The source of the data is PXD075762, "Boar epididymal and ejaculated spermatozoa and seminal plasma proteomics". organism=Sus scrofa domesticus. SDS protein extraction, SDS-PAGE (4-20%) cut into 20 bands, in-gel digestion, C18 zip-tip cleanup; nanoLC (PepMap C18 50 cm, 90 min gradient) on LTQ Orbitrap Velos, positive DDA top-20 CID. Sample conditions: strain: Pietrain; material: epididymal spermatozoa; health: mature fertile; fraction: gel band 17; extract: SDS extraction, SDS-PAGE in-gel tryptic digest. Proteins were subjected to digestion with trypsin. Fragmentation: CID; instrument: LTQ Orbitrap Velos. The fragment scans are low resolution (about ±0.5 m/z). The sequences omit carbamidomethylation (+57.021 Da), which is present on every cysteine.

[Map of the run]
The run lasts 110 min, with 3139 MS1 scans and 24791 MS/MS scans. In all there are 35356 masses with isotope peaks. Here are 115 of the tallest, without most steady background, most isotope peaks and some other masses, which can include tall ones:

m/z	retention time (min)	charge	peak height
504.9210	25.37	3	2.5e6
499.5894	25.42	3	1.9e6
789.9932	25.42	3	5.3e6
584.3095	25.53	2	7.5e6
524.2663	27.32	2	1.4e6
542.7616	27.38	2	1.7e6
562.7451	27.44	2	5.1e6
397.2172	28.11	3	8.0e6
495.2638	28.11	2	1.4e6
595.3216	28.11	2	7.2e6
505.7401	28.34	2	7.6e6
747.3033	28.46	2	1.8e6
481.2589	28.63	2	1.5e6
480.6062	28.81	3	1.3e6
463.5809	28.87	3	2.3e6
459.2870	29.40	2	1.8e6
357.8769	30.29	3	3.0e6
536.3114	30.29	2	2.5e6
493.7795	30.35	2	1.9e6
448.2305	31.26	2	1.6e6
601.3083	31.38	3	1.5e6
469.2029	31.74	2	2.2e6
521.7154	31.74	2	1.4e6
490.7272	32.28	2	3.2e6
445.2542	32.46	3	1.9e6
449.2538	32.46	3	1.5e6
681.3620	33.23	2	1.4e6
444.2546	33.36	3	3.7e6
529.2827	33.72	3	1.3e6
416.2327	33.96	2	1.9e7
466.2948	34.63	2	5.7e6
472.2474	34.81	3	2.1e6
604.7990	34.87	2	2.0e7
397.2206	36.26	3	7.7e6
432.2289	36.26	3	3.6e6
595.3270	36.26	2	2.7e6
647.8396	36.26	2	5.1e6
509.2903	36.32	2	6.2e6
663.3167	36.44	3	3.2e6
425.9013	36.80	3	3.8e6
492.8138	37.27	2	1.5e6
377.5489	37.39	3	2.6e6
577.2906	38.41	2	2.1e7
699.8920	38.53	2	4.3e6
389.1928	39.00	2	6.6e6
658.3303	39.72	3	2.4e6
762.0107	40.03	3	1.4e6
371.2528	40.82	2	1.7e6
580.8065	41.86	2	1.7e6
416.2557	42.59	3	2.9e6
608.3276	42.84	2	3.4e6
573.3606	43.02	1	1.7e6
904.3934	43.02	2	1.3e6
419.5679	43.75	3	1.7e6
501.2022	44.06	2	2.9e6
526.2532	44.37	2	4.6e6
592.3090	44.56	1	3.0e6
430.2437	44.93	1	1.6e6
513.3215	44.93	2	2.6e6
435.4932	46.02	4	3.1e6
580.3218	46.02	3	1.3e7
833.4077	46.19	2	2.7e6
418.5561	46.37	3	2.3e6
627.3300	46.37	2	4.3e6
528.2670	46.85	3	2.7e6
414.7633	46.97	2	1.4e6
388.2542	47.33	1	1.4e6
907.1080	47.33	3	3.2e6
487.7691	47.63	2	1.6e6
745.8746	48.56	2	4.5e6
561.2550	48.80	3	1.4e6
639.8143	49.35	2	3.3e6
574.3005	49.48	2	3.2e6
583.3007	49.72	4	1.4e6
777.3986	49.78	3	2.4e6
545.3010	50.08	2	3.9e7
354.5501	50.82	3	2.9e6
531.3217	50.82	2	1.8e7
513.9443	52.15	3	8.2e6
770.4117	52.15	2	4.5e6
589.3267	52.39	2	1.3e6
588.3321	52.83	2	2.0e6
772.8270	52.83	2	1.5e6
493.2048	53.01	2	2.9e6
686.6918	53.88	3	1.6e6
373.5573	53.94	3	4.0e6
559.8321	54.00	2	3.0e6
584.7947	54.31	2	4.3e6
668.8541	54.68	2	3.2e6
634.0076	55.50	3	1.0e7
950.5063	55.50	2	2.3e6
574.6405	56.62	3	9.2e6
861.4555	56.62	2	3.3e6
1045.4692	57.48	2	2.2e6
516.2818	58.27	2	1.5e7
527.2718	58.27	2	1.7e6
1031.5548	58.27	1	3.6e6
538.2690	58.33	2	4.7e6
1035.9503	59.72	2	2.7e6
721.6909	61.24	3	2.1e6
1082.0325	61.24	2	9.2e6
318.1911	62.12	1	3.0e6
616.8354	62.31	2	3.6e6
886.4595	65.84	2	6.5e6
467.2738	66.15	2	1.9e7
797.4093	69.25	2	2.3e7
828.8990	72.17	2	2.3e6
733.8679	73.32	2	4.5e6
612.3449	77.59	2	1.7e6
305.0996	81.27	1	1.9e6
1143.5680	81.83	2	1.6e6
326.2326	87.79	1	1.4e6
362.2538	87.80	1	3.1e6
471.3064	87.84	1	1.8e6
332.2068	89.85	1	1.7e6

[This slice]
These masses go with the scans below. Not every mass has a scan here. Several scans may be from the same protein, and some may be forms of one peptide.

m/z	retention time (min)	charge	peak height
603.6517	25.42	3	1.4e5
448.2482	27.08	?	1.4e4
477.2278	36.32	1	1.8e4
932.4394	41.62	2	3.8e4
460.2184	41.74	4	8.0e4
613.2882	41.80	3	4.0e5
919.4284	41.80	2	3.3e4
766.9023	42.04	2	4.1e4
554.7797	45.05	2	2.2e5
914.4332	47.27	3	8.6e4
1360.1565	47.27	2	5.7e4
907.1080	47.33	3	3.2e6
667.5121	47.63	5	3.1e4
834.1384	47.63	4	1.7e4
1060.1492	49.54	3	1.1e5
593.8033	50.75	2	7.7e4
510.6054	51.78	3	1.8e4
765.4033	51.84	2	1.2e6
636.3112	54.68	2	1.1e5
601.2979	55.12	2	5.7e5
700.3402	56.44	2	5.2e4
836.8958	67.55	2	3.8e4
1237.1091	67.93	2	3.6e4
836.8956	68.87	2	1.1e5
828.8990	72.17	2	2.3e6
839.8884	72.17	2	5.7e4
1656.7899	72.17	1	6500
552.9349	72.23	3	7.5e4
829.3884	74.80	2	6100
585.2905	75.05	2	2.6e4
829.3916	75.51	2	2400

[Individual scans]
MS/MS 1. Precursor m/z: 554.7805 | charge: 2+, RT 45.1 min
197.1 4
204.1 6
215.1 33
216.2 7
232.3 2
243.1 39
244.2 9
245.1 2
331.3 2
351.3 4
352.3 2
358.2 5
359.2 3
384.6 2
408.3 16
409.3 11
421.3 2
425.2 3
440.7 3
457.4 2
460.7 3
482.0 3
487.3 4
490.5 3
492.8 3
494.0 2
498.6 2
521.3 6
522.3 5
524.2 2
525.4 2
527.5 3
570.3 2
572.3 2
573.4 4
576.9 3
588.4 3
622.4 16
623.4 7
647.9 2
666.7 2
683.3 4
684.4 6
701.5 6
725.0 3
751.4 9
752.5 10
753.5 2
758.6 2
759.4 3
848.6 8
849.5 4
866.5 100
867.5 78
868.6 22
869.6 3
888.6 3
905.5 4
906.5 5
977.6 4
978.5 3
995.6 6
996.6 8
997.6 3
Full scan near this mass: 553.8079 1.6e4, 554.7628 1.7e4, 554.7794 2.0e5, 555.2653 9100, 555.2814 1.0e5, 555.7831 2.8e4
Proposed sequence: LEDETLGFGK (0.99)
Peaks accounted for:
m/z 204.1: y2
m/z 215.1: a2
m/z 243.1: b2
m/z 351.3: y3
m/z 358.2: b3
m/z 408.3: y4
m/z 487.3: b4
m/z 521.3: y5
m/z 570.3: b5-H2O
m/z 588.4: b5
m/z 622.4: y6
m/z 623.4: y6 isotope
m/z 701.5: b6
m/z 751.4: y7
m/z 866.5: y8
m/z 905.5: b8
m/z 977.6: y9-H2O

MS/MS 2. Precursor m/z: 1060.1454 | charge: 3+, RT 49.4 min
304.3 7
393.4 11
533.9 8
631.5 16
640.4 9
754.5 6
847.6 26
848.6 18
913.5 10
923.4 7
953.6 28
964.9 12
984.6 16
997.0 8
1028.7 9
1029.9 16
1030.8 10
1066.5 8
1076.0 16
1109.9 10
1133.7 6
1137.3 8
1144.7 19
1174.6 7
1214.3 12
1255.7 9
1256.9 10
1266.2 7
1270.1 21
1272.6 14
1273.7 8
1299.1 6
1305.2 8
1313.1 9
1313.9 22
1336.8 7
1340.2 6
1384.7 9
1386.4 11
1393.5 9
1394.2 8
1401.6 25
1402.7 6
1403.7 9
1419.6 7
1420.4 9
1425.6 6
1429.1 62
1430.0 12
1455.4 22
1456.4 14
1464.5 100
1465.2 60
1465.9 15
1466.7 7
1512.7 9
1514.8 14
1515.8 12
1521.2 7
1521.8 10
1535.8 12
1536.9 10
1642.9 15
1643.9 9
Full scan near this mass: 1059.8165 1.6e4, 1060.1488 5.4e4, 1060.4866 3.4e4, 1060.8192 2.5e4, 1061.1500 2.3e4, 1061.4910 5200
Proposed sequence: HLAACSLCDFCSLKLEQ[Deamidated]CHSETNLQR (0.60)
Peaks accounted for:
m/z 304.3: b3-H2O
m/z 393.4: b4
m/z 631.5: y5
m/z 640.4: b6
m/z 847.6: y7
m/z 913.5: b8
m/z 953.6: b16++ or y23+++
m/z 984.6: y8
m/z 1028.7: b9
m/z 1076.0: y17++
m/z 1133.7: y18++
m/z 1144.7: y9
m/z 1255.7: y10-H2O
m/z 1270.1: y20++
m/z 1273.7: y10
m/z 1313.9: y21++
m/z 1384.7: y11-H2O or y22-H2O++
m/z 1420.4: y23-H2O++
m/z 1429.1: y23++
m/z 1464.5: y24++
m/z 1515.8: y12
m/z 1521.2: y25++
m/z 1535.8: b13
m/z 1536.9: b13 isotope

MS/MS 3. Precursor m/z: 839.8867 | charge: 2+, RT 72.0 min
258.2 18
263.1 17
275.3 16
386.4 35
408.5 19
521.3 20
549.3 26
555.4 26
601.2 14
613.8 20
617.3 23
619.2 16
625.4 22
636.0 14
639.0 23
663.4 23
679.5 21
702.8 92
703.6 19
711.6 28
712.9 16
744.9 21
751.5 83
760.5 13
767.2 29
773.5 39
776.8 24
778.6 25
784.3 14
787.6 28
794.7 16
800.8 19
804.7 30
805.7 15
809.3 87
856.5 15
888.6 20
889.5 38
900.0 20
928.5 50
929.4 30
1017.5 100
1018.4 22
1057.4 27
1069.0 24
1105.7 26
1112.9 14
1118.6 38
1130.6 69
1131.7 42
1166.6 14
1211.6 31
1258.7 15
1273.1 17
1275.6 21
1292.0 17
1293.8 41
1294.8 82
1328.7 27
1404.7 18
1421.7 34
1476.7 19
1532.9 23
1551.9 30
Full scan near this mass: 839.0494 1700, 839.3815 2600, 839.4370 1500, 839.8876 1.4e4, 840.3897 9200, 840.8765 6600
Against scan 1, this peptide measures about 570.21 Da heavier. Shared peaks include scan 1's y7. Moved by the same mass: that scan's b3 to 928.5 (b7 here), b4 to 1057.4 (b8 here).
Proposed sequence: AWQYLEDETLGFGK, carrying a sodium ion in place of a proton (+21.982 Da) at an undetermined site (0.90)
Peaks accounted for:
m/z 258.2: b2
m/z 386.4: b3
m/z 521.3: y5 or a4
m/z 549.3: b4
m/z 711.6: y12++
m/z 751.5: y7
m/z 773.5: b6-H2O
m/z 804.7: y13++
m/z 888.6: y8
m/z 928.5: b7
m/z 929.4: b7 isotope
m/z 1017.5: y9
m/z 1018.4: y9 isotope
m/z 1057.4: b8
m/z 1130.6: y10
m/z 1131.7: y10 isotope
m/z 1293.8: y11
m/z 1328.7: b11
m/z 1404.7: y12-NH3
m/z 1421.7: y12

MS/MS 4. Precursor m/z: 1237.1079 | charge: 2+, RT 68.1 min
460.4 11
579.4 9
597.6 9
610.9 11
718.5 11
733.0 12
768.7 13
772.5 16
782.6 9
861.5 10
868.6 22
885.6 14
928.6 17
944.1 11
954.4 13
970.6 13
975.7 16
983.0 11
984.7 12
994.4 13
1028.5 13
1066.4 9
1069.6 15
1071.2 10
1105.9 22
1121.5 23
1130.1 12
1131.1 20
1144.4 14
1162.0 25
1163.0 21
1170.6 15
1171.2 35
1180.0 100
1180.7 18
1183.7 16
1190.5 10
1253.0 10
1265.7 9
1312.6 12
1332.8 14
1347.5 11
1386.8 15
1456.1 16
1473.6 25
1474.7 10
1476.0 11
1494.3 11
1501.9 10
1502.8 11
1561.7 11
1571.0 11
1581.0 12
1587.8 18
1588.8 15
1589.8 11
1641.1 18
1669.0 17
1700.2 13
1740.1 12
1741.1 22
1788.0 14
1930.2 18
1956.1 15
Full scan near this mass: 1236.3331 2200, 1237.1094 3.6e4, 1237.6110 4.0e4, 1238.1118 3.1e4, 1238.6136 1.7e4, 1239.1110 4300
Proposed sequence: CSQPVSILSPNSLKEVDTSSEVP (0.90)
Peaks accounted for:
m/z 772.5: b7
m/z 868.6: b8-NH3
m/z 885.6: b8
m/z 954.4: b9-H2O
m/z 1069.6: b10
m/z 1180.0: b22++
m/z 1183.7: b11
m/z 1386.8: y13-H2O
m/z 1501.9: y14
m/z 1502.8: y14 isotope
m/z 1641.1: b15
m/z 1740.1: b16
m/z 1956.1: b18

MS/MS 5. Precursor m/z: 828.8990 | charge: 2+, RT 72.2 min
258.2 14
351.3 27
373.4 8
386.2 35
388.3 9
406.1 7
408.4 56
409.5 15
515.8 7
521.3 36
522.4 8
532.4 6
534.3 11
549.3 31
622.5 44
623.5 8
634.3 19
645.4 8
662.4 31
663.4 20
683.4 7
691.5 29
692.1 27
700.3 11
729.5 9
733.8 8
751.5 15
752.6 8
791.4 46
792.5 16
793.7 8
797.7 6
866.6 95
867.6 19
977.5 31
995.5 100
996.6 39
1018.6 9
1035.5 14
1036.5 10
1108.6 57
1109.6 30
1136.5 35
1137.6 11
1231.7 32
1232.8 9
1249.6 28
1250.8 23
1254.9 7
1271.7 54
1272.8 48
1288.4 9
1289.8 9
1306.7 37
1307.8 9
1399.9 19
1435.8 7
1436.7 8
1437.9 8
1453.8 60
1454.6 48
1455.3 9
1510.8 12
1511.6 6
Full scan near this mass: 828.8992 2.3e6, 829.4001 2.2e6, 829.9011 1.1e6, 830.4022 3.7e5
Against scan 3, this peptide measures about 21.98 Da lighter. Shared peaks include that scan's b2, b3, b4 and y7. Moved by the same mass: that scan's b8 to 1035.5, b11 to 1306.7, y8 to 866.6, y9 to 995.5, y10 to 1108.6.
Proposed sequence: AWQYLEDETLGFGK (0.99)
Peaks accounted for:
m/z 258.2: b2
m/z 351.3: y3
m/z 386.2: b3
m/z 408.4: y4
m/z 409.5: y4 isotope
m/z 521.3: y5
m/z 522.4: y5 isotope
m/z 532.4: b4-NH3
m/z 549.3: b4
m/z 622.5: y6
m/z 623.5: y6 isotope
m/z 645.4: b5-NH3
m/z 662.4: b5
m/z 691.5: y12-H2O++
m/z 751.5: y7
m/z 752.6: y7 isotope
m/z 791.4: b6
m/z 792.5: b6 isotope
m/z 866.6: y8
m/z 867.6: y8 isotope
m/z 995.5: y9
m/z 996.6: y9 isotope
m/z 1035.5: b8
m/z 1036.5: b8 isotope
m/z 1108.6: y10
m/z 1109.6: y10 isotope
m/z 1136.5: b9
m/z 1137.6: b9 isotope
m/z 1231.7: b10-H2O
m/z 1232.8: b10-H2O isotope
m/z 1249.6: b10
m/z 1250.8: b10 isotope
m/z 1271.7: y11
m/z 1272.8: y11 isotope
m/z 1306.7: b11
m/z 1307.8: b11 isotope
m/z 1399.9: y12
m/z 1435.8: b12-H2O
m/z 1436.7: b12-NH3
m/z 1437.9: b12-NH3 isotope
m/z 1453.8: b12
m/z 1454.6: b12 isotope
m/z 1510.8: b13
m/z 1511.6: b13 isotope

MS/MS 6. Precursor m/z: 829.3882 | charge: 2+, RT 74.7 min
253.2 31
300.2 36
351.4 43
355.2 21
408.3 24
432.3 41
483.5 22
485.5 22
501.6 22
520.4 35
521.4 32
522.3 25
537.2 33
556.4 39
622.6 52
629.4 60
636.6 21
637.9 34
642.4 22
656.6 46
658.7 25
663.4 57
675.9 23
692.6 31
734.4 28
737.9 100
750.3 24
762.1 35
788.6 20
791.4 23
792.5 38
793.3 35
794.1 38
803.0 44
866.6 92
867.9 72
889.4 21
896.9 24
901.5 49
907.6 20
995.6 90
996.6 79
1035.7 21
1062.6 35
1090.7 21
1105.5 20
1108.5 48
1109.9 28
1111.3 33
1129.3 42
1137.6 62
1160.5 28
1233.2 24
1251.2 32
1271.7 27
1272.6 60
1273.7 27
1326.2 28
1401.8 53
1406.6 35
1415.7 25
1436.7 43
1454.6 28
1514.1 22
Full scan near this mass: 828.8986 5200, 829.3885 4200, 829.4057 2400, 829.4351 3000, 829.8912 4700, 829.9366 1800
Against scan 5, the neutral mass is about 0.98 Da heavier. Shared peaks include that scan's y3, y4, y6, y8, y9, y10 and y11.
Proposed sequence: AWQ[Deamidated]YLEDETLGFGK (0.95)
Peaks accounted for:
m/z 351.4: y3
m/z 408.3: y4
m/z 622.6: y6
m/z 636.6: y11++
m/z 663.4: b5
m/z 734.4: y7-NH3
m/z 792.5: b6
m/z 794.1: y13++
m/z 866.6: y8
m/z 889.4: b7-H2O
m/z 907.6: b7
m/z 995.6: y9
m/z 1090.7: y10-H2O
m/z 1108.5: y10
m/z 1137.6: b9
m/z 1271.7: y11

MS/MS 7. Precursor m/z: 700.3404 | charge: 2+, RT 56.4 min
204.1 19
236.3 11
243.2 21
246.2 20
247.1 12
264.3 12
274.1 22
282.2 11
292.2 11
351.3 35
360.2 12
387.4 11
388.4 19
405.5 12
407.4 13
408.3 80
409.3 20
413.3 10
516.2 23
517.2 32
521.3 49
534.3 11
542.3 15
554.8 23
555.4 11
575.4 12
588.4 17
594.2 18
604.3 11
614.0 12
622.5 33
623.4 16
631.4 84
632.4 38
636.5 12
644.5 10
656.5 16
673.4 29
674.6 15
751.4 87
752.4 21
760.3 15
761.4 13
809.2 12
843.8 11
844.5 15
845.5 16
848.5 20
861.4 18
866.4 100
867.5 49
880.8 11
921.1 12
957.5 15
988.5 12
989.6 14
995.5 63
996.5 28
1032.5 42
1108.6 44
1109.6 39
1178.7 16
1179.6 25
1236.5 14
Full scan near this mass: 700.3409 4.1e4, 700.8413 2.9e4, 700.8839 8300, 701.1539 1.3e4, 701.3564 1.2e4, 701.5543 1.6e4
Against scan 5, this peptide measures about 257.12 Da lighter. Recurring here: that scan's y3, y4, y5, y6, y7, y8, y9 and y10. Shifted by that mass: that scan's b4 to 292.2 (b2 here), b6 to 534.3 (b4 here).
Proposed sequence: QYLEDETLGFGK (0.99)
Peaks accounted for:
m/z 204.1: y2
m/z 292.2: b2
m/z 351.3: y3
m/z 388.4: b3-NH3
m/z 408.3: y4
m/z 409.3: y4 isotope
m/z 521.3: y5
m/z 534.3: b4
m/z 622.5: y6
m/z 623.4: y6 isotope
m/z 631.4: b5-H2O
m/z 632.4: b5-H2O isotope
m/z 636.5: y11++
m/z 751.4: y7
m/z 752.4: y7 isotope
m/z 760.3: b6-H2O
m/z 848.5: y8-H2O
m/z 861.4: b7-H2O
m/z 866.4: y8
m/z 867.5: y8 isotope
m/z 995.5: y9
m/z 996.5: y9 isotope
m/z 1032.5: b9-NH3
m/z 1108.6: y10
m/z 1109.6: y10 isotope
m/z 1178.7: b10-H2O
m/z 1179.6: b10-NH3

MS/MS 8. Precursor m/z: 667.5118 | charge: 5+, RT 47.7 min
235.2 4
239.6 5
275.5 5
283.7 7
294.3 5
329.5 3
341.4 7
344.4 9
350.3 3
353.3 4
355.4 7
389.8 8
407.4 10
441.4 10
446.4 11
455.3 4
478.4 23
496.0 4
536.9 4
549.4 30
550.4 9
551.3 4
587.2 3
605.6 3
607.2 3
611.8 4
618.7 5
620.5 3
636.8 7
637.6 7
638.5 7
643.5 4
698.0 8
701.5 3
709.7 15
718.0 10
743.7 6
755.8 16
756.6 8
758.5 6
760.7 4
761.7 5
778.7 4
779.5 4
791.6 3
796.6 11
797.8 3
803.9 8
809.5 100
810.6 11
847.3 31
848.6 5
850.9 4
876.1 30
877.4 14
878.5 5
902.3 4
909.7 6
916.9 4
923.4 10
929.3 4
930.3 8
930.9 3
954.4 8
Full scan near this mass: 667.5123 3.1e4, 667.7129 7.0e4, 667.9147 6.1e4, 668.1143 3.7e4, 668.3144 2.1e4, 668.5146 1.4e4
Proposed sequence: RHLAACSLCDFCSLKLEQCHSETNLQR (0.99)
Peaks accounted for:
m/z 294.3: b2
m/z 407.4: b3
m/z 478.4: b4
m/z 549.4: b5
m/z 550.4: b5 isotope
m/z 709.7: b6
m/z 760.7: y6
m/z 779.5: b7-NH3
m/z 796.6: b7
m/z 797.8: b7 isotope
m/z 809.5: y19+++
m/z 876.1: y21+++
m/z 909.7: b8

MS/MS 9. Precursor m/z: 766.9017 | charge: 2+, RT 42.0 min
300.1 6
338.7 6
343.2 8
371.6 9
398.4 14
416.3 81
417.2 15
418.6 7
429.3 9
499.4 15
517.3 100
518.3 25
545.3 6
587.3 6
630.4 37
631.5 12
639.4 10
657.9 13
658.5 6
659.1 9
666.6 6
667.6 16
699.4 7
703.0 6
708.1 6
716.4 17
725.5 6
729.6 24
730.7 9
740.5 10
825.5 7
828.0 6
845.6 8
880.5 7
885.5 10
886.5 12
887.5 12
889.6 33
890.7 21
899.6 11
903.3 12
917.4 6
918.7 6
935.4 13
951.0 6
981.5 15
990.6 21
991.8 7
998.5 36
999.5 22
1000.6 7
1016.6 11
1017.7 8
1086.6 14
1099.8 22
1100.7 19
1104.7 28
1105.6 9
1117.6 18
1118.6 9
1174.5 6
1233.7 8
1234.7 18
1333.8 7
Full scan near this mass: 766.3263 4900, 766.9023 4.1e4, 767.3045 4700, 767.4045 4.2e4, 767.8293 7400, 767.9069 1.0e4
Proposed sequence: SIVENTCVITPTAK (0.99)
Peaks accounted for:
m/z 300.1: b3
m/z 398.4: y4-H2O
m/z 416.3: y4
m/z 417.2: y4 isotope
m/z 429.3: b4
m/z 499.4: y5-H2O
m/z 517.3: y5
m/z 518.3: y5 isotope
m/z 630.4: y6
m/z 631.5: y6 isotope
m/z 729.6: y7
m/z 730.7: y7 isotope
m/z 885.5: b8-H2O
m/z 886.5: b8-NH3
m/z 889.6: y8
m/z 890.7: y8 isotope
m/z 990.6: y9
m/z 991.8: y9 isotope
m/z 998.5: b9-H2O
m/z 1016.6: b9
m/z 1017.7: b9 isotope
m/z 1086.6: y10-H2O
m/z 1104.7: y10
m/z 1105.6: y10 isotope
m/z 1117.6: b10
m/z 1118.6: b10 isotope
m/z 1233.7: y11

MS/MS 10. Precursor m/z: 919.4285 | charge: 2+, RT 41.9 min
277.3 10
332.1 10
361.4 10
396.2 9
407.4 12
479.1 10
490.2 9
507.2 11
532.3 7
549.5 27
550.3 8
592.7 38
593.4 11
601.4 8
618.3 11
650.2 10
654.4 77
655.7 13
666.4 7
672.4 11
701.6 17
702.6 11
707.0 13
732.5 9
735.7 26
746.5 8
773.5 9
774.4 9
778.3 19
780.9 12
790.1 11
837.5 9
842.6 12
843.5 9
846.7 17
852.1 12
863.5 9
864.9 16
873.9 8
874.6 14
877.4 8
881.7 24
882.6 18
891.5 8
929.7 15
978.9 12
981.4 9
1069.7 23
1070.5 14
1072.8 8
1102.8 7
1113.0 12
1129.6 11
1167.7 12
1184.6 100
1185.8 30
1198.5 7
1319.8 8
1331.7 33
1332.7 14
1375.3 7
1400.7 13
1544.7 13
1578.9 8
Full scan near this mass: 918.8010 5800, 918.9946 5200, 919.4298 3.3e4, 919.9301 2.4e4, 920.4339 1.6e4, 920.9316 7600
Proposed sequence: RHLAACSLCDFCSLK (0.99)
Peaks accounted for:
m/z 277.3: b2-NH3
m/z 407.4: b3
m/z 507.2: y4
m/z 532.3: b5-NH3
m/z 549.5: b5
m/z 550.3: b5 isotope
m/z 592.7: b10++
m/z 654.4: y5
m/z 666.4: b11++
m/z 746.5: b12++
m/z 778.3: b7-H2O
m/z 790.1: b13++
m/z 846.7: b14++
m/z 891.5: b8-H2O
m/z 929.7: y7
m/z 1069.7: b9
m/z 1129.6: y9
m/z 1167.7: b10-NH3
m/z 1184.6: b10
m/z 1185.8: b10 isotope
m/z 1331.7: b11
m/z 1332.7: b11 isotope
m/z 1544.7: y13
m/z 1578.9: b13

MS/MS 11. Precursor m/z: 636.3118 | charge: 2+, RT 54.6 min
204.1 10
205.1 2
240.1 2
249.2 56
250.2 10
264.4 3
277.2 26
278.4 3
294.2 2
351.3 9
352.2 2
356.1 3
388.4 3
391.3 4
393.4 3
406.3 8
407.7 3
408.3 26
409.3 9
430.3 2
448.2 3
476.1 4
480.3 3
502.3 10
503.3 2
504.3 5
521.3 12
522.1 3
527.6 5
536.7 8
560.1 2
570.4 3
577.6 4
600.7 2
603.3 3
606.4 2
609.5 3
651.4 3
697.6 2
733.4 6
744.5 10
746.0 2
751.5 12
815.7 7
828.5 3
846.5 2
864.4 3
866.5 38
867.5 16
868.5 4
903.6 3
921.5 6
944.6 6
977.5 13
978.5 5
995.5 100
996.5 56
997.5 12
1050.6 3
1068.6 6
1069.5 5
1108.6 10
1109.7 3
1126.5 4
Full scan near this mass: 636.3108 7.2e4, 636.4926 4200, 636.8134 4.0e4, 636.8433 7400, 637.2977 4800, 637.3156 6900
Relative to scan 7, the neutral mass is about 128.06 Da lighter. The peaks in common include that scan's y2, y3, y4, y7, y8, y9 and y10. Moved by the same mass: scan 7's b4 to 406.3 (b3 here).
Proposed sequence: YLEDETLGFGK (0.99)
Peaks accounted for:
m/z 204.1: y2
m/z 249.2: a2
m/z 277.2: b2
m/z 351.3: y3
m/z 352.2: y3 isotope
m/z 388.4: b3-H2O
m/z 391.3: y4-NH3
m/z 406.3: b3
m/z 408.3: y4
m/z 409.3: y4 isotope
m/z 521.3: b4 or y5
m/z 733.4: b6-H2O
m/z 751.5: y7
m/z 846.5: b7-H2O
m/z 864.4: b7
m/z 866.5: y8
m/z 867.5: y8 isotope
m/z 921.5: b8
m/z 977.5: y9-H2O
m/z 995.5: y9
m/z 996.5: y9 isotope
m/z 1050.6: b9-H2O
m/z 1068.6: b9
m/z 1069.5: b9 isotope
m/z 1108.6: y10
m/z 1109.7: y10 isotope

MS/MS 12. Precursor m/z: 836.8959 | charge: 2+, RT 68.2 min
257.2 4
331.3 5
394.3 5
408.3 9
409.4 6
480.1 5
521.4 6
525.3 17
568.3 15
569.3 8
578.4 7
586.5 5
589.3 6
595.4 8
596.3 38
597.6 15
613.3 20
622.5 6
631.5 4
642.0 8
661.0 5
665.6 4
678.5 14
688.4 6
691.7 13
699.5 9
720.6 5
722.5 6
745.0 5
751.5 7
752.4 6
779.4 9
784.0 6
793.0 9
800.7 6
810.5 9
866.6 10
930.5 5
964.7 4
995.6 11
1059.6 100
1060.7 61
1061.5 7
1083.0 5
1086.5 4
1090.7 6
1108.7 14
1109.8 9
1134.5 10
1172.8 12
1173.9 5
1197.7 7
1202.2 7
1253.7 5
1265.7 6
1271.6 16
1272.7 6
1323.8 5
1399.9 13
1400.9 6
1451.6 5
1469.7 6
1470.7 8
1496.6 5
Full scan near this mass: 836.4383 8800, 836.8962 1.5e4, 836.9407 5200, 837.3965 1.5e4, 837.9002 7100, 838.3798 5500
Compared with scan 5, the neutral mass is about 15.99 Da heavier. The peaks in common include that scan's y5, y6, y7, y8, y9, y10, y11 and y12. Shifted by that mass: that scan's b5 to 678.5, b10 to 1265.7, b12 to 1469.7.
Proposed sequence: AW[Oxidation]QYLEDETLGFGK (0.70)
Peaks accounted for:
m/z 257.2: b2-NH3
m/z 408.3: y4
m/z 521.4: y5
m/z 622.5: y6
m/z 678.5: b5
m/z 751.5: y7
m/z 779.4: a6
m/z 866.6: y8
m/z 995.6: y9
m/z 1090.7: y10-H2O
m/z 1108.7: y10
m/z 1109.8: y10 isotope
m/z 1134.5: b9-H2O
m/z 1253.7: y11-H2O
m/z 1265.7: b10
m/z 1271.6: y11
m/z 1272.7: y11 isotope
m/z 1399.9: y12
m/z 1400.9: y12 isotope
m/z 1469.7: b12

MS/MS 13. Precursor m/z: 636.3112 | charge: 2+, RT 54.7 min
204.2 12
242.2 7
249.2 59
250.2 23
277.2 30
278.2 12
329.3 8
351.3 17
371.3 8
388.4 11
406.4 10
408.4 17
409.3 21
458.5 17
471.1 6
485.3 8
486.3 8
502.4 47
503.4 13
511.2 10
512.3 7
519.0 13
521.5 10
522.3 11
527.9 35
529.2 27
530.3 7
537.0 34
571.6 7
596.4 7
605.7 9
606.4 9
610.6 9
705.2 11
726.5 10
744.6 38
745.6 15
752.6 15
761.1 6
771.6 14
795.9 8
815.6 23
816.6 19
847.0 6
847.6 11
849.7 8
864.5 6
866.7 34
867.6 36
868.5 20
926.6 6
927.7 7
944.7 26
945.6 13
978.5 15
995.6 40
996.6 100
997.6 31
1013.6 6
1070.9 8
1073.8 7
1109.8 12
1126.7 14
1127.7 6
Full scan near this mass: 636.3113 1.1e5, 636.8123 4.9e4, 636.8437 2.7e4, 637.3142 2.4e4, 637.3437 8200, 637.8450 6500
Same precursor as scan 11 and at about the same time. Recurring here: that scan's b2, b3, b7, y2, y3, y4, y8 and y9.
Proposed sequence: YLEDETLGFGK (0.99)
Peaks accounted for:
m/z 204.2: y2
m/z 249.2: a2
m/z 277.2: b2
m/z 351.3: y3
m/z 388.4: b3-H2O
m/z 406.4: b3
m/z 408.4: y4
m/z 521.5: y5
m/z 864.5: b7
m/z 866.7: y8
m/z 978.5: y9-NH3
m/z 995.6: y9

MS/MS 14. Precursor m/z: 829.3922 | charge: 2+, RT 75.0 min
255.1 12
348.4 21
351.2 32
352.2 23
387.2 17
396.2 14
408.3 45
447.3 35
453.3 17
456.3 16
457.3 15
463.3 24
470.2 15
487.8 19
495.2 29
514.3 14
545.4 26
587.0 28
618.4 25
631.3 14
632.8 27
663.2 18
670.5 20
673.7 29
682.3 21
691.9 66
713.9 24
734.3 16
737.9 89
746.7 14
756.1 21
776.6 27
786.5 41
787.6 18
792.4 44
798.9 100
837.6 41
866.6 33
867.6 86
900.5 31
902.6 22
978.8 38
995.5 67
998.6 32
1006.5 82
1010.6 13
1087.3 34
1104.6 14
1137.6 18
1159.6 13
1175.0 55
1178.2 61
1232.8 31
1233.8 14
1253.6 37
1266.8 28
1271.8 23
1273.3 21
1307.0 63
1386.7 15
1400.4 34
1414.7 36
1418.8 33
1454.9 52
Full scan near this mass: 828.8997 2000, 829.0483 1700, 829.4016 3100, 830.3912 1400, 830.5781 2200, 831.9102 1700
Same precursor as scan 6 and at about the same time. Recurring here: scan 6's b5, b6, b9, y3, y4, y8, y9 and y11.
Proposed sequence: AWQ[Deamidated]YLEDETLGFGK (0.98)
Peaks accounted for:
m/z 351.2: y3
m/z 387.2: b3
m/z 408.3: y4
m/z 663.2: b5
m/z 734.3: y7-NH3
m/z 792.4: b6
m/z 866.6: y8
m/z 995.5: y9
m/z 1137.6: b9
m/z 1271.8: y11
m/z 1400.4: y12
m/z 1454.9: b12

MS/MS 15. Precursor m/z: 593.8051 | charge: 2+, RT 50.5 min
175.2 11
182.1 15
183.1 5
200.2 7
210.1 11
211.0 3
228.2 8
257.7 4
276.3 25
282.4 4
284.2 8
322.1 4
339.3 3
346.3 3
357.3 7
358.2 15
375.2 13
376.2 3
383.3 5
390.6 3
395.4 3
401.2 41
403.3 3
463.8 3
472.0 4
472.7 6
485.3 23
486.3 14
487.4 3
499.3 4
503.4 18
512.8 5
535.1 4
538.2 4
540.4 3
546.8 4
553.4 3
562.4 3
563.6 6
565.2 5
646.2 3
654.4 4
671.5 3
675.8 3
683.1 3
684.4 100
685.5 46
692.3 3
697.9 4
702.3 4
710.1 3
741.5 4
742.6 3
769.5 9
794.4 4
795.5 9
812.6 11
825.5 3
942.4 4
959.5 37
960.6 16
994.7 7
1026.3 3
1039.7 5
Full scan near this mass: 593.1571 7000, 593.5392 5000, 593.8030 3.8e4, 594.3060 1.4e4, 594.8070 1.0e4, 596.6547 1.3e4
Proposed sequence: QVFQPWPER (0.99)
Peaks accounted for:
m/z 175.2: y1
m/z 200.2: a2
m/z 210.1: b2-H2O
m/z 228.2: b2
m/z 357.3: b3-H2O
m/z 358.2: b3-NH3
m/z 375.2: b3
m/z 376.2: b3 isotope
m/z 383.3: y3-H2O
m/z 401.2: y3
m/z 485.3: b4-H2O
m/z 503.4: b4
m/z 684.4: y5
m/z 685.5: y5 isotope
m/z 769.5: b6-NH3
m/z 794.4: y6-H2O
m/z 812.6: y6
m/z 942.4: y7-NH3
m/z 959.5: y7
m/z 960.6: y7 isotope

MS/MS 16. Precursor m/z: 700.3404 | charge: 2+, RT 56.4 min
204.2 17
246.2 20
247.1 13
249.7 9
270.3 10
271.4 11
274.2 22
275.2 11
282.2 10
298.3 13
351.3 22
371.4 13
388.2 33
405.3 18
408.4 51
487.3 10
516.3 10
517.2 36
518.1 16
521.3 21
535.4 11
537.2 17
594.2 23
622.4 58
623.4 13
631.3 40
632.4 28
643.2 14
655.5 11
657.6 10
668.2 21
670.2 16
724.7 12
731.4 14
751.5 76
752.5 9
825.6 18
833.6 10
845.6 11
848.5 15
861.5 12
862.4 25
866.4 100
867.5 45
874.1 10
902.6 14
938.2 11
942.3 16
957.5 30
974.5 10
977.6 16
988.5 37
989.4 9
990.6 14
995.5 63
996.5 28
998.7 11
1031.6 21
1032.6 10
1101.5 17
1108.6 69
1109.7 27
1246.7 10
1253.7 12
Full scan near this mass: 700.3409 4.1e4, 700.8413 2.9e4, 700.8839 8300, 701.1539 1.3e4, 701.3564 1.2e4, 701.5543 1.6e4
The same precursor as scan 7 and at about the same time. Shared peaks include that scan's y3, y4, y5, y6, y7, y8, y9 and y10.
Proposed sequence: QYLEDETLGFGK (0.99)
Peaks accounted for:
m/z 204.2: y2
m/z 274.2: b2-H2O
m/z 351.3: y3
m/z 388.2: b3-NH3
m/z 405.3: b3
m/z 408.4: y4
m/z 516.3: b4-H2O
m/z 521.3: y5
m/z 622.4: y6
m/z 623.4: y6 isotope
m/z 631.3: b5-H2O
m/z 751.5: y7
m/z 752.5: y7 isotope
m/z 861.5: b7-H2O
m/z 862.4: b7-NH3
m/z 866.4: y8
m/z 867.5: y8 isotope
m/z 974.5: b8-H2O
m/z 995.5: y9
m/z 996.5: y9 isotope
m/z 1108.6: y10
m/z 1109.7: y10 isotope
m/z 1253.7: b11

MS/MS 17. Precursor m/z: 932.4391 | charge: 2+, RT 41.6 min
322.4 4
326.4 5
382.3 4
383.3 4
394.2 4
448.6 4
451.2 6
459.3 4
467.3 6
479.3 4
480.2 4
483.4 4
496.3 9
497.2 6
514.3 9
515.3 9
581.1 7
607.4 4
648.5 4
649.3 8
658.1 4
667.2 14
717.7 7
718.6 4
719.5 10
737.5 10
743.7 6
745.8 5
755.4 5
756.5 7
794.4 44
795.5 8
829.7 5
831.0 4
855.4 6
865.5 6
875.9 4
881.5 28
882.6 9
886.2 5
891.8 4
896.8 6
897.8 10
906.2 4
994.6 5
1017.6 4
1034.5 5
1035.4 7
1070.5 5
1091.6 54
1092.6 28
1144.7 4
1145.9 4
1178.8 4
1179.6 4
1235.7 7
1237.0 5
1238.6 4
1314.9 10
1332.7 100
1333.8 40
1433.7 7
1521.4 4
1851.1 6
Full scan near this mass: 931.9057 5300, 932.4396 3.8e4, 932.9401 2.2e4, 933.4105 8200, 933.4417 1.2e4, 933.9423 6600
Proposed sequence: ANSASTPGSPLSPTEYER (0.99)
Peaks accounted for:
m/z 467.3: y3
m/z 514.3: b6-H2O
m/z 515.3: b6-NH3
m/z 667.2: y12++
m/z 755.4: b9-H2O
m/z 794.4: y6
m/z 795.5: y6 isotope
m/z 881.5: y7
m/z 882.6: y7 isotope
m/z 994.6: y8
m/z 1070.5: b12
m/z 1091.6: y9
m/z 1092.6: y9 isotope
m/z 1178.8: y10
m/z 1235.7: y11
m/z 1332.7: y12
m/z 1333.8: y12 isotope
m/z 1433.7: y13

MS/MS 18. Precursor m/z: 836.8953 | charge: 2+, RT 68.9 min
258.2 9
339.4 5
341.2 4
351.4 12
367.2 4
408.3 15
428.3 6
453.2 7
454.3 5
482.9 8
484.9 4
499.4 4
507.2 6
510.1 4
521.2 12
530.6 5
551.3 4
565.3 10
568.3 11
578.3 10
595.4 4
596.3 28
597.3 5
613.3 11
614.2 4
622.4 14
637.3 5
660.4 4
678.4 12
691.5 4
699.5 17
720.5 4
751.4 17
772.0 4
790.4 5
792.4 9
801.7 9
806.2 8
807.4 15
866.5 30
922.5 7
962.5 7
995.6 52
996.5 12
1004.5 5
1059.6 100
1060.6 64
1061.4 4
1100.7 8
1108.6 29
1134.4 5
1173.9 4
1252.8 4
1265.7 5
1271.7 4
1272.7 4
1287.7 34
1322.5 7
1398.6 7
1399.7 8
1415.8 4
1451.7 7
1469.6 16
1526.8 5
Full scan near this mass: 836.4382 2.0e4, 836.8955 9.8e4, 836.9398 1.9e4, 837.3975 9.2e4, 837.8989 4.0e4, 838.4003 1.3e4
Proposed sequence: AW[Oxidation]QYLEDETLGFGK (0.50)
Peaks accounted for:
m/z 351.4: y3
m/z 367.2: y7-H2O++
m/z 408.3: y4
m/z 521.2: y5
m/z 565.3: b4
m/z 622.4: y6
m/z 660.4: b5-H2O
m/z 678.4: b5
m/z 751.4: y7
m/z 790.4: b6-NH3
m/z 792.4: y13-H2O++
m/z 801.7: y13++
m/z 807.4: b6
m/z 866.5: y8
m/z 922.5: b7
m/z 995.6: y9
m/z 996.5: y9 isotope
m/z 1108.6: y10
m/z 1265.7: b10
m/z 1271.7: y11
m/z 1322.5: b11
m/z 1399.7: y12
m/z 1451.7: b12-H2O
m/z 1469.6: b12
m/z 1526.8: b13

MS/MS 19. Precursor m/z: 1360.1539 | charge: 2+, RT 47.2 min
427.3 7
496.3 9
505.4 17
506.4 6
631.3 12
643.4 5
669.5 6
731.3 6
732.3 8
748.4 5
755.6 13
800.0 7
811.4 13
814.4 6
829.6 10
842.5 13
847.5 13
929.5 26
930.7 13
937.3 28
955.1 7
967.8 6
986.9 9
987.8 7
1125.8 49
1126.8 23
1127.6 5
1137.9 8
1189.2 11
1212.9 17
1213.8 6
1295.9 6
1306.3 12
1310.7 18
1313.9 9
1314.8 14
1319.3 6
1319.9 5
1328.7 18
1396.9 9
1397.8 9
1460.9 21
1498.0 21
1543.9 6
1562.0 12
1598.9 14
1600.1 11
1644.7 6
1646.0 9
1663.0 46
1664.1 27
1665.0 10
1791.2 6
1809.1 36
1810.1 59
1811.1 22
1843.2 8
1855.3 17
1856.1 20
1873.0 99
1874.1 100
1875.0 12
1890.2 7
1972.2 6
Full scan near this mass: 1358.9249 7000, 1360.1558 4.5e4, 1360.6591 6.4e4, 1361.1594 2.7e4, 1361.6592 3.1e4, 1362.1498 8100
Proposed sequence: EVDTSSEVPITTM[Oxidation]TSPVSSHITATGR (0.99)
Peaks accounted for:
m/z 427.3: b4-H2O
m/z 505.4: y5
m/z 506.4: y5 isotope
m/z 748.4: b7
m/z 755.6: y7
m/z 829.6: b8-H2O
m/z 842.5: y8
m/z 847.5: b8
m/z 929.5: y9
m/z 930.7: y9 isotope
m/z 937.3: y18++
m/z 986.9: y19++
m/z 1125.8: y11
m/z 1126.8: y11 isotope
m/z 1212.9: y12
m/z 1213.8: y12 isotope
m/z 1313.9: y13
m/z 1460.9: y14
m/z 1543.9: y15-H2O
m/z 1562.0: y15
m/z 1646.0: y16-NH3
m/z 1663.0: y16
m/z 1664.1: y16 isotope
m/z 1791.2: b17
m/z 1873.0: y18
m/z 1874.1: y18 isotope
m/z 1972.2: y19

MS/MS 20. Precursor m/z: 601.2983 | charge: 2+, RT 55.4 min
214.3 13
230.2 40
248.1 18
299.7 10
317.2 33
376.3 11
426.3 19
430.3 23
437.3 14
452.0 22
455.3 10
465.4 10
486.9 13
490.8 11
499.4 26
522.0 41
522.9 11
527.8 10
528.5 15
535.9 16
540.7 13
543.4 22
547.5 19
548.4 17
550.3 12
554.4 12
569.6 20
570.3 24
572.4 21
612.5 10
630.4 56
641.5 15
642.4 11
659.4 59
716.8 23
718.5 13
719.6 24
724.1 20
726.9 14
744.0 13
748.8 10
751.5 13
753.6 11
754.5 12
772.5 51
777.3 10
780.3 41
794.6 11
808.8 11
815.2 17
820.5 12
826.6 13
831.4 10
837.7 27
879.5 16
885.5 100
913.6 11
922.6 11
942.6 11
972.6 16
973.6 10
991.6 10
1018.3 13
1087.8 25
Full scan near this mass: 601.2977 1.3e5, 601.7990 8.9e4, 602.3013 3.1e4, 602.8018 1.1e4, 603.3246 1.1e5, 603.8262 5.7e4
Against scan 4, this peptide measures about 1271.62 Da lighter. Recurring here: that scan's b7 and b8. Moved by the same mass: that scan's y14 to 230.2 (y2 here).
Proposed sequence: CSQPVSILSPN (0.99)
Peaks accounted for:
m/z 230.2: y2
m/z 248.1: b2
m/z 317.2: y3
m/z 376.3: b3
m/z 430.3: y4
m/z 455.3: b4-H2O
m/z 543.4: y5
m/z 554.4: b5-H2O
m/z 572.4: b5
m/z 630.4: y6
m/z 659.4: b6
m/z 754.5: b7-H2O
m/z 772.5: b7
m/z 826.6: y8
m/z 885.5: b8
m/z 972.6: b9
m/z 973.6: b9 isotope

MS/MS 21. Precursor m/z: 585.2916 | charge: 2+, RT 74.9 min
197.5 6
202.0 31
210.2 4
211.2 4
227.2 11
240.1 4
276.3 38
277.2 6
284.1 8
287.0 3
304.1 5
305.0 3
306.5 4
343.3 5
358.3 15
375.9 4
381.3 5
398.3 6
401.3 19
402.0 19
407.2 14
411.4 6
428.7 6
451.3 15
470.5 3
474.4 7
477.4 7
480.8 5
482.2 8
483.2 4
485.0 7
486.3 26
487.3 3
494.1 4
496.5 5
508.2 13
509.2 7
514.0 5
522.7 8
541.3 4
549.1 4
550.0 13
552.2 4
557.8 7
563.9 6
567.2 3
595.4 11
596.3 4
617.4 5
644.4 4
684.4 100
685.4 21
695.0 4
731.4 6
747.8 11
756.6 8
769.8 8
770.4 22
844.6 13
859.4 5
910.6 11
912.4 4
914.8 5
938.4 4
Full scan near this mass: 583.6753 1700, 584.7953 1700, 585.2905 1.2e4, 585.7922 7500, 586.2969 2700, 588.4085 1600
Compared with scan 15, the neutral mass is about 17.03 Da lighter. Shared peaks include that scan's y3 and y5. Shifted by that mass: scan 15's b2 to 211.2, b3 to 358.3, b4 to 486.3.
Proposed sequence: [Gln->pyro-Glu]-QVFQPWPER (0.85)
Peaks accounted for:
m/z 211.2: b2
m/z 358.3: b3
m/z 401.3: y3
m/z 486.3: b4
m/z 487.3: b4 isotope
m/z 684.4: y5
m/z 685.4: y5 isotope

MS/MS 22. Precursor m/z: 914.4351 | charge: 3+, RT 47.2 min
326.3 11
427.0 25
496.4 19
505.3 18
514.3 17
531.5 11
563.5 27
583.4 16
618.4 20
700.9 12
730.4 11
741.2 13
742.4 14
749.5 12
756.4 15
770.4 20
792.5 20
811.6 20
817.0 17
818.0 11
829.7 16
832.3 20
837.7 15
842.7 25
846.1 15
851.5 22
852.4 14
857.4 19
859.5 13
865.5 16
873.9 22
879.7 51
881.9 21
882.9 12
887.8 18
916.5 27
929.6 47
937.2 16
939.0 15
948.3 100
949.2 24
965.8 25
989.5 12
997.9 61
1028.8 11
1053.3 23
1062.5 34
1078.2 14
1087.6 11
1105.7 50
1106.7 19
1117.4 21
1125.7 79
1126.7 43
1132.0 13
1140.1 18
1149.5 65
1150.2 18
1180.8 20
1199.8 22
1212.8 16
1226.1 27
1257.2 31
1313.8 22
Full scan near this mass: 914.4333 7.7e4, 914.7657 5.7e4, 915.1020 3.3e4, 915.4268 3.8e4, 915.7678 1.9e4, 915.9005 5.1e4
Compared with scan 19, the neutral mass is about 21.99 Da heavier. Shared peaks include that scan's y5, y8, y9, y11, y12, y13 and y18++. Shifted by that mass: scan 19's b7 to 770.4.
Proposed sequence: EVDTSSEVPITTM[Oxidation]TSPVSSHITATGR and a sodium ion in place of a proton (+21.982 Da), position not fixed by the fragments (0.90)
Peaks accounted for:
m/z 326.3: b3-H2O
m/z 505.3: y5
m/z 514.3: b5-H2O
m/z 563.5: y11++
m/z 618.4: y6
m/z 756.4: b14-H2O++
m/z 770.4: b7
m/z 832.3: y16++
m/z 842.7: y8
m/z 851.5: b8-H2O
m/z 852.4: b8-H2O isotope
m/z 857.4: b16++
m/z 879.7: y17-H2O++
m/z 929.6: y9
m/z 937.2: y18++
m/z 1028.8: y10
m/z 1062.5: b20++ or y20++
m/z 1105.7: y21++
m/z 1125.7: y11
m/z 1126.7: y11 isotope
m/z 1149.5: y22++
m/z 1180.8: b11
m/z 1199.8: y23++
m/z 1212.8: y12
m/z 1257.2: y24++
m/z 1313.8: y13

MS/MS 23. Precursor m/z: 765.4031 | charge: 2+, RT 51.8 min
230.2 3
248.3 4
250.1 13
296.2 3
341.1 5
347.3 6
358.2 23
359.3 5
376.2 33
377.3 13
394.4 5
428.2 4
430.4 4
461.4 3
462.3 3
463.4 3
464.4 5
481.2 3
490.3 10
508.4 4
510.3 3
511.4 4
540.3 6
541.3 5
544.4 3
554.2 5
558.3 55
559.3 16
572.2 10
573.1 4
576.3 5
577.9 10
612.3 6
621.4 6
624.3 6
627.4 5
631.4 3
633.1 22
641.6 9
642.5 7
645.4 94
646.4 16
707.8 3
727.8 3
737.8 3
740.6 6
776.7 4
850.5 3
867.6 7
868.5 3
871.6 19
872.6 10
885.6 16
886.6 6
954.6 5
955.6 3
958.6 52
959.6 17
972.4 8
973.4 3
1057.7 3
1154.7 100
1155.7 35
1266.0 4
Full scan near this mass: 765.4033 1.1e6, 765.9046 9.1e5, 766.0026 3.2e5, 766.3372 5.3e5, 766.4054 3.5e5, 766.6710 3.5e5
Against scan 20, the neutral mass is about 328.21 Da heavier. Shared peaks include scan 20's b2, b3, b5, b8 and b9. Moved by the same mass: scan 20's y2 to 558.3 (y5 here), y3 to 645.4 (y6 here), y5 to 871.6 (y8 here), y6 to 958.6 (y9 here), y8 to 1154.7 (y11 here).
Proposed sequence: CSQPVSILSPNSLK (0.99)
Peaks accounted for:
m/z 230.2: b2-H2O
m/z 248.3: b2
m/z 347.3: y3
m/z 358.2: b3-H2O
m/z 376.2: b3
m/z 461.4: y4
m/z 540.3: y5-H2O
m/z 544.4: a5
m/z 554.2: b5-H2O
m/z 558.3: y5
m/z 559.3: y5 isotope
m/z 572.2: b5
m/z 573.1: b5 isotope
m/z 577.9: y11++
m/z 627.4: y6-H2O
m/z 631.4: a6
m/z 633.1: y12-H2O++
m/z 645.4: y6
m/z 646.4: y6 isotope
m/z 740.6: y7-H2O
m/z 867.6: b8-H2O
m/z 871.6: y8
m/z 872.6: y8 isotope
m/z 885.6: b8
m/z 886.6: b8 isotope
m/z 954.6: b9-H2O
m/z 958.6: y9
m/z 959.6: y9 isotope
m/z 972.4: b9
m/z 973.4: b9 isotope
m/z 1057.7: y10
m/z 1154.7: y11
m/z 1155.7: y11 isotope

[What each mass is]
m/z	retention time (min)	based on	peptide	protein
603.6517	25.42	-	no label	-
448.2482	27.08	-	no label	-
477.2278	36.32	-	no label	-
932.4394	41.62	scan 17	ANSASTPGSPLSPTEYER	ACRBP
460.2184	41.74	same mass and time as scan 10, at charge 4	RHLAACSLCDFCSLK	ACRBP
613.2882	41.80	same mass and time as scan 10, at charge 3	RHLAACSLCDFCSLK	ACRBP
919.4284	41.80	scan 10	RHLAACSLCDFCSLK	ACRBP
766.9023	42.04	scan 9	SIVENTCVITPTAK	ACRBP
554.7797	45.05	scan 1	LEDETLGFGK	ACRBP
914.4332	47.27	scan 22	EVDTSSEVPITTM[Oxidation]TSPVSSHITATGR plus a sodium ion in place of a proton (+21.982 Da), site not determined	ACRBP
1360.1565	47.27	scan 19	EVDTSSEVPITTM[Oxidation]TSPVSSHITATGR	ACRBP
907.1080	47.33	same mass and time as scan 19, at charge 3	EVDTSSEVPITTM[Oxidation]TSPVSSHITATGR	ACRBP
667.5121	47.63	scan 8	RHLAACSLCDFCSLKLEQCHSETNLQR	ACRBP
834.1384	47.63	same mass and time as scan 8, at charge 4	RHLAACSLCDFCSLKLEQCHSETNLQR	ACRBP
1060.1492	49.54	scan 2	HLAACSLCDFCSLKLEQ[Deamidated]CHSETNLQR (uncertain)	ACRBP, if the peptide is right
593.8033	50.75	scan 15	QVFQPWPER	ACRBP
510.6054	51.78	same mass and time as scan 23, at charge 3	CSQPVSILSPNSLK	ACRBP
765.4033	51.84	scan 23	CSQPVSILSPNSLK	ACRBP
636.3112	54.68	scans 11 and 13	YLEDETLGFGK	ACRBP
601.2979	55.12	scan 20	CSQPVSILSPN	ACRBP
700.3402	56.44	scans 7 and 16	QYLEDETLGFGK	ACRBP
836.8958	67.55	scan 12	AW[Oxidation]QYLEDETLGFGK (uncertain)	ACRBP, if the peptide is right
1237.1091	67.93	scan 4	CSQPVSILSPNSLKEVDTSSEVP	ACRBP
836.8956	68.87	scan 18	AW[Oxidation]QYLEDETLGFGK (only a guess)	ACRBP, if the peptide is right
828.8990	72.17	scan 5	AWQYLEDETLGFGK	ACRBP
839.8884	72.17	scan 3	AWQYLEDETLGFGK + a sodium ion in place of a proton (+21.982 Da) (site open)	ACRBP
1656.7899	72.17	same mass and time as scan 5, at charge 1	AWQYLEDETLGFGK	ACRBP
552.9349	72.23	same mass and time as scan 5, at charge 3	AWQYLEDETLGFGK	ACRBP
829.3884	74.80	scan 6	AWQ[Deamidated]YLEDETLGFGK	ACRBP
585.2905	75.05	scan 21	[Gln->pyro-Glu]-QVFQPWPER	ACRBP
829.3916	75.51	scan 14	AWQ[Deamidated]YLEDETLGFGK	ACRBP

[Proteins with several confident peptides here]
- Scans 1, 3, 4, 5, 6, 7, 8, 9, 10, 11, 13, 14, 15, 16, 17, 19, 20, 21, 22 and 23: 13 peptides of Acrosin-binding protein (ACRBP, Q29016). These scans cover residues 28-45, 123-171, 327-354 and 363-389 of its 539 residues. Scans 2, 12 and 18 may belong here too.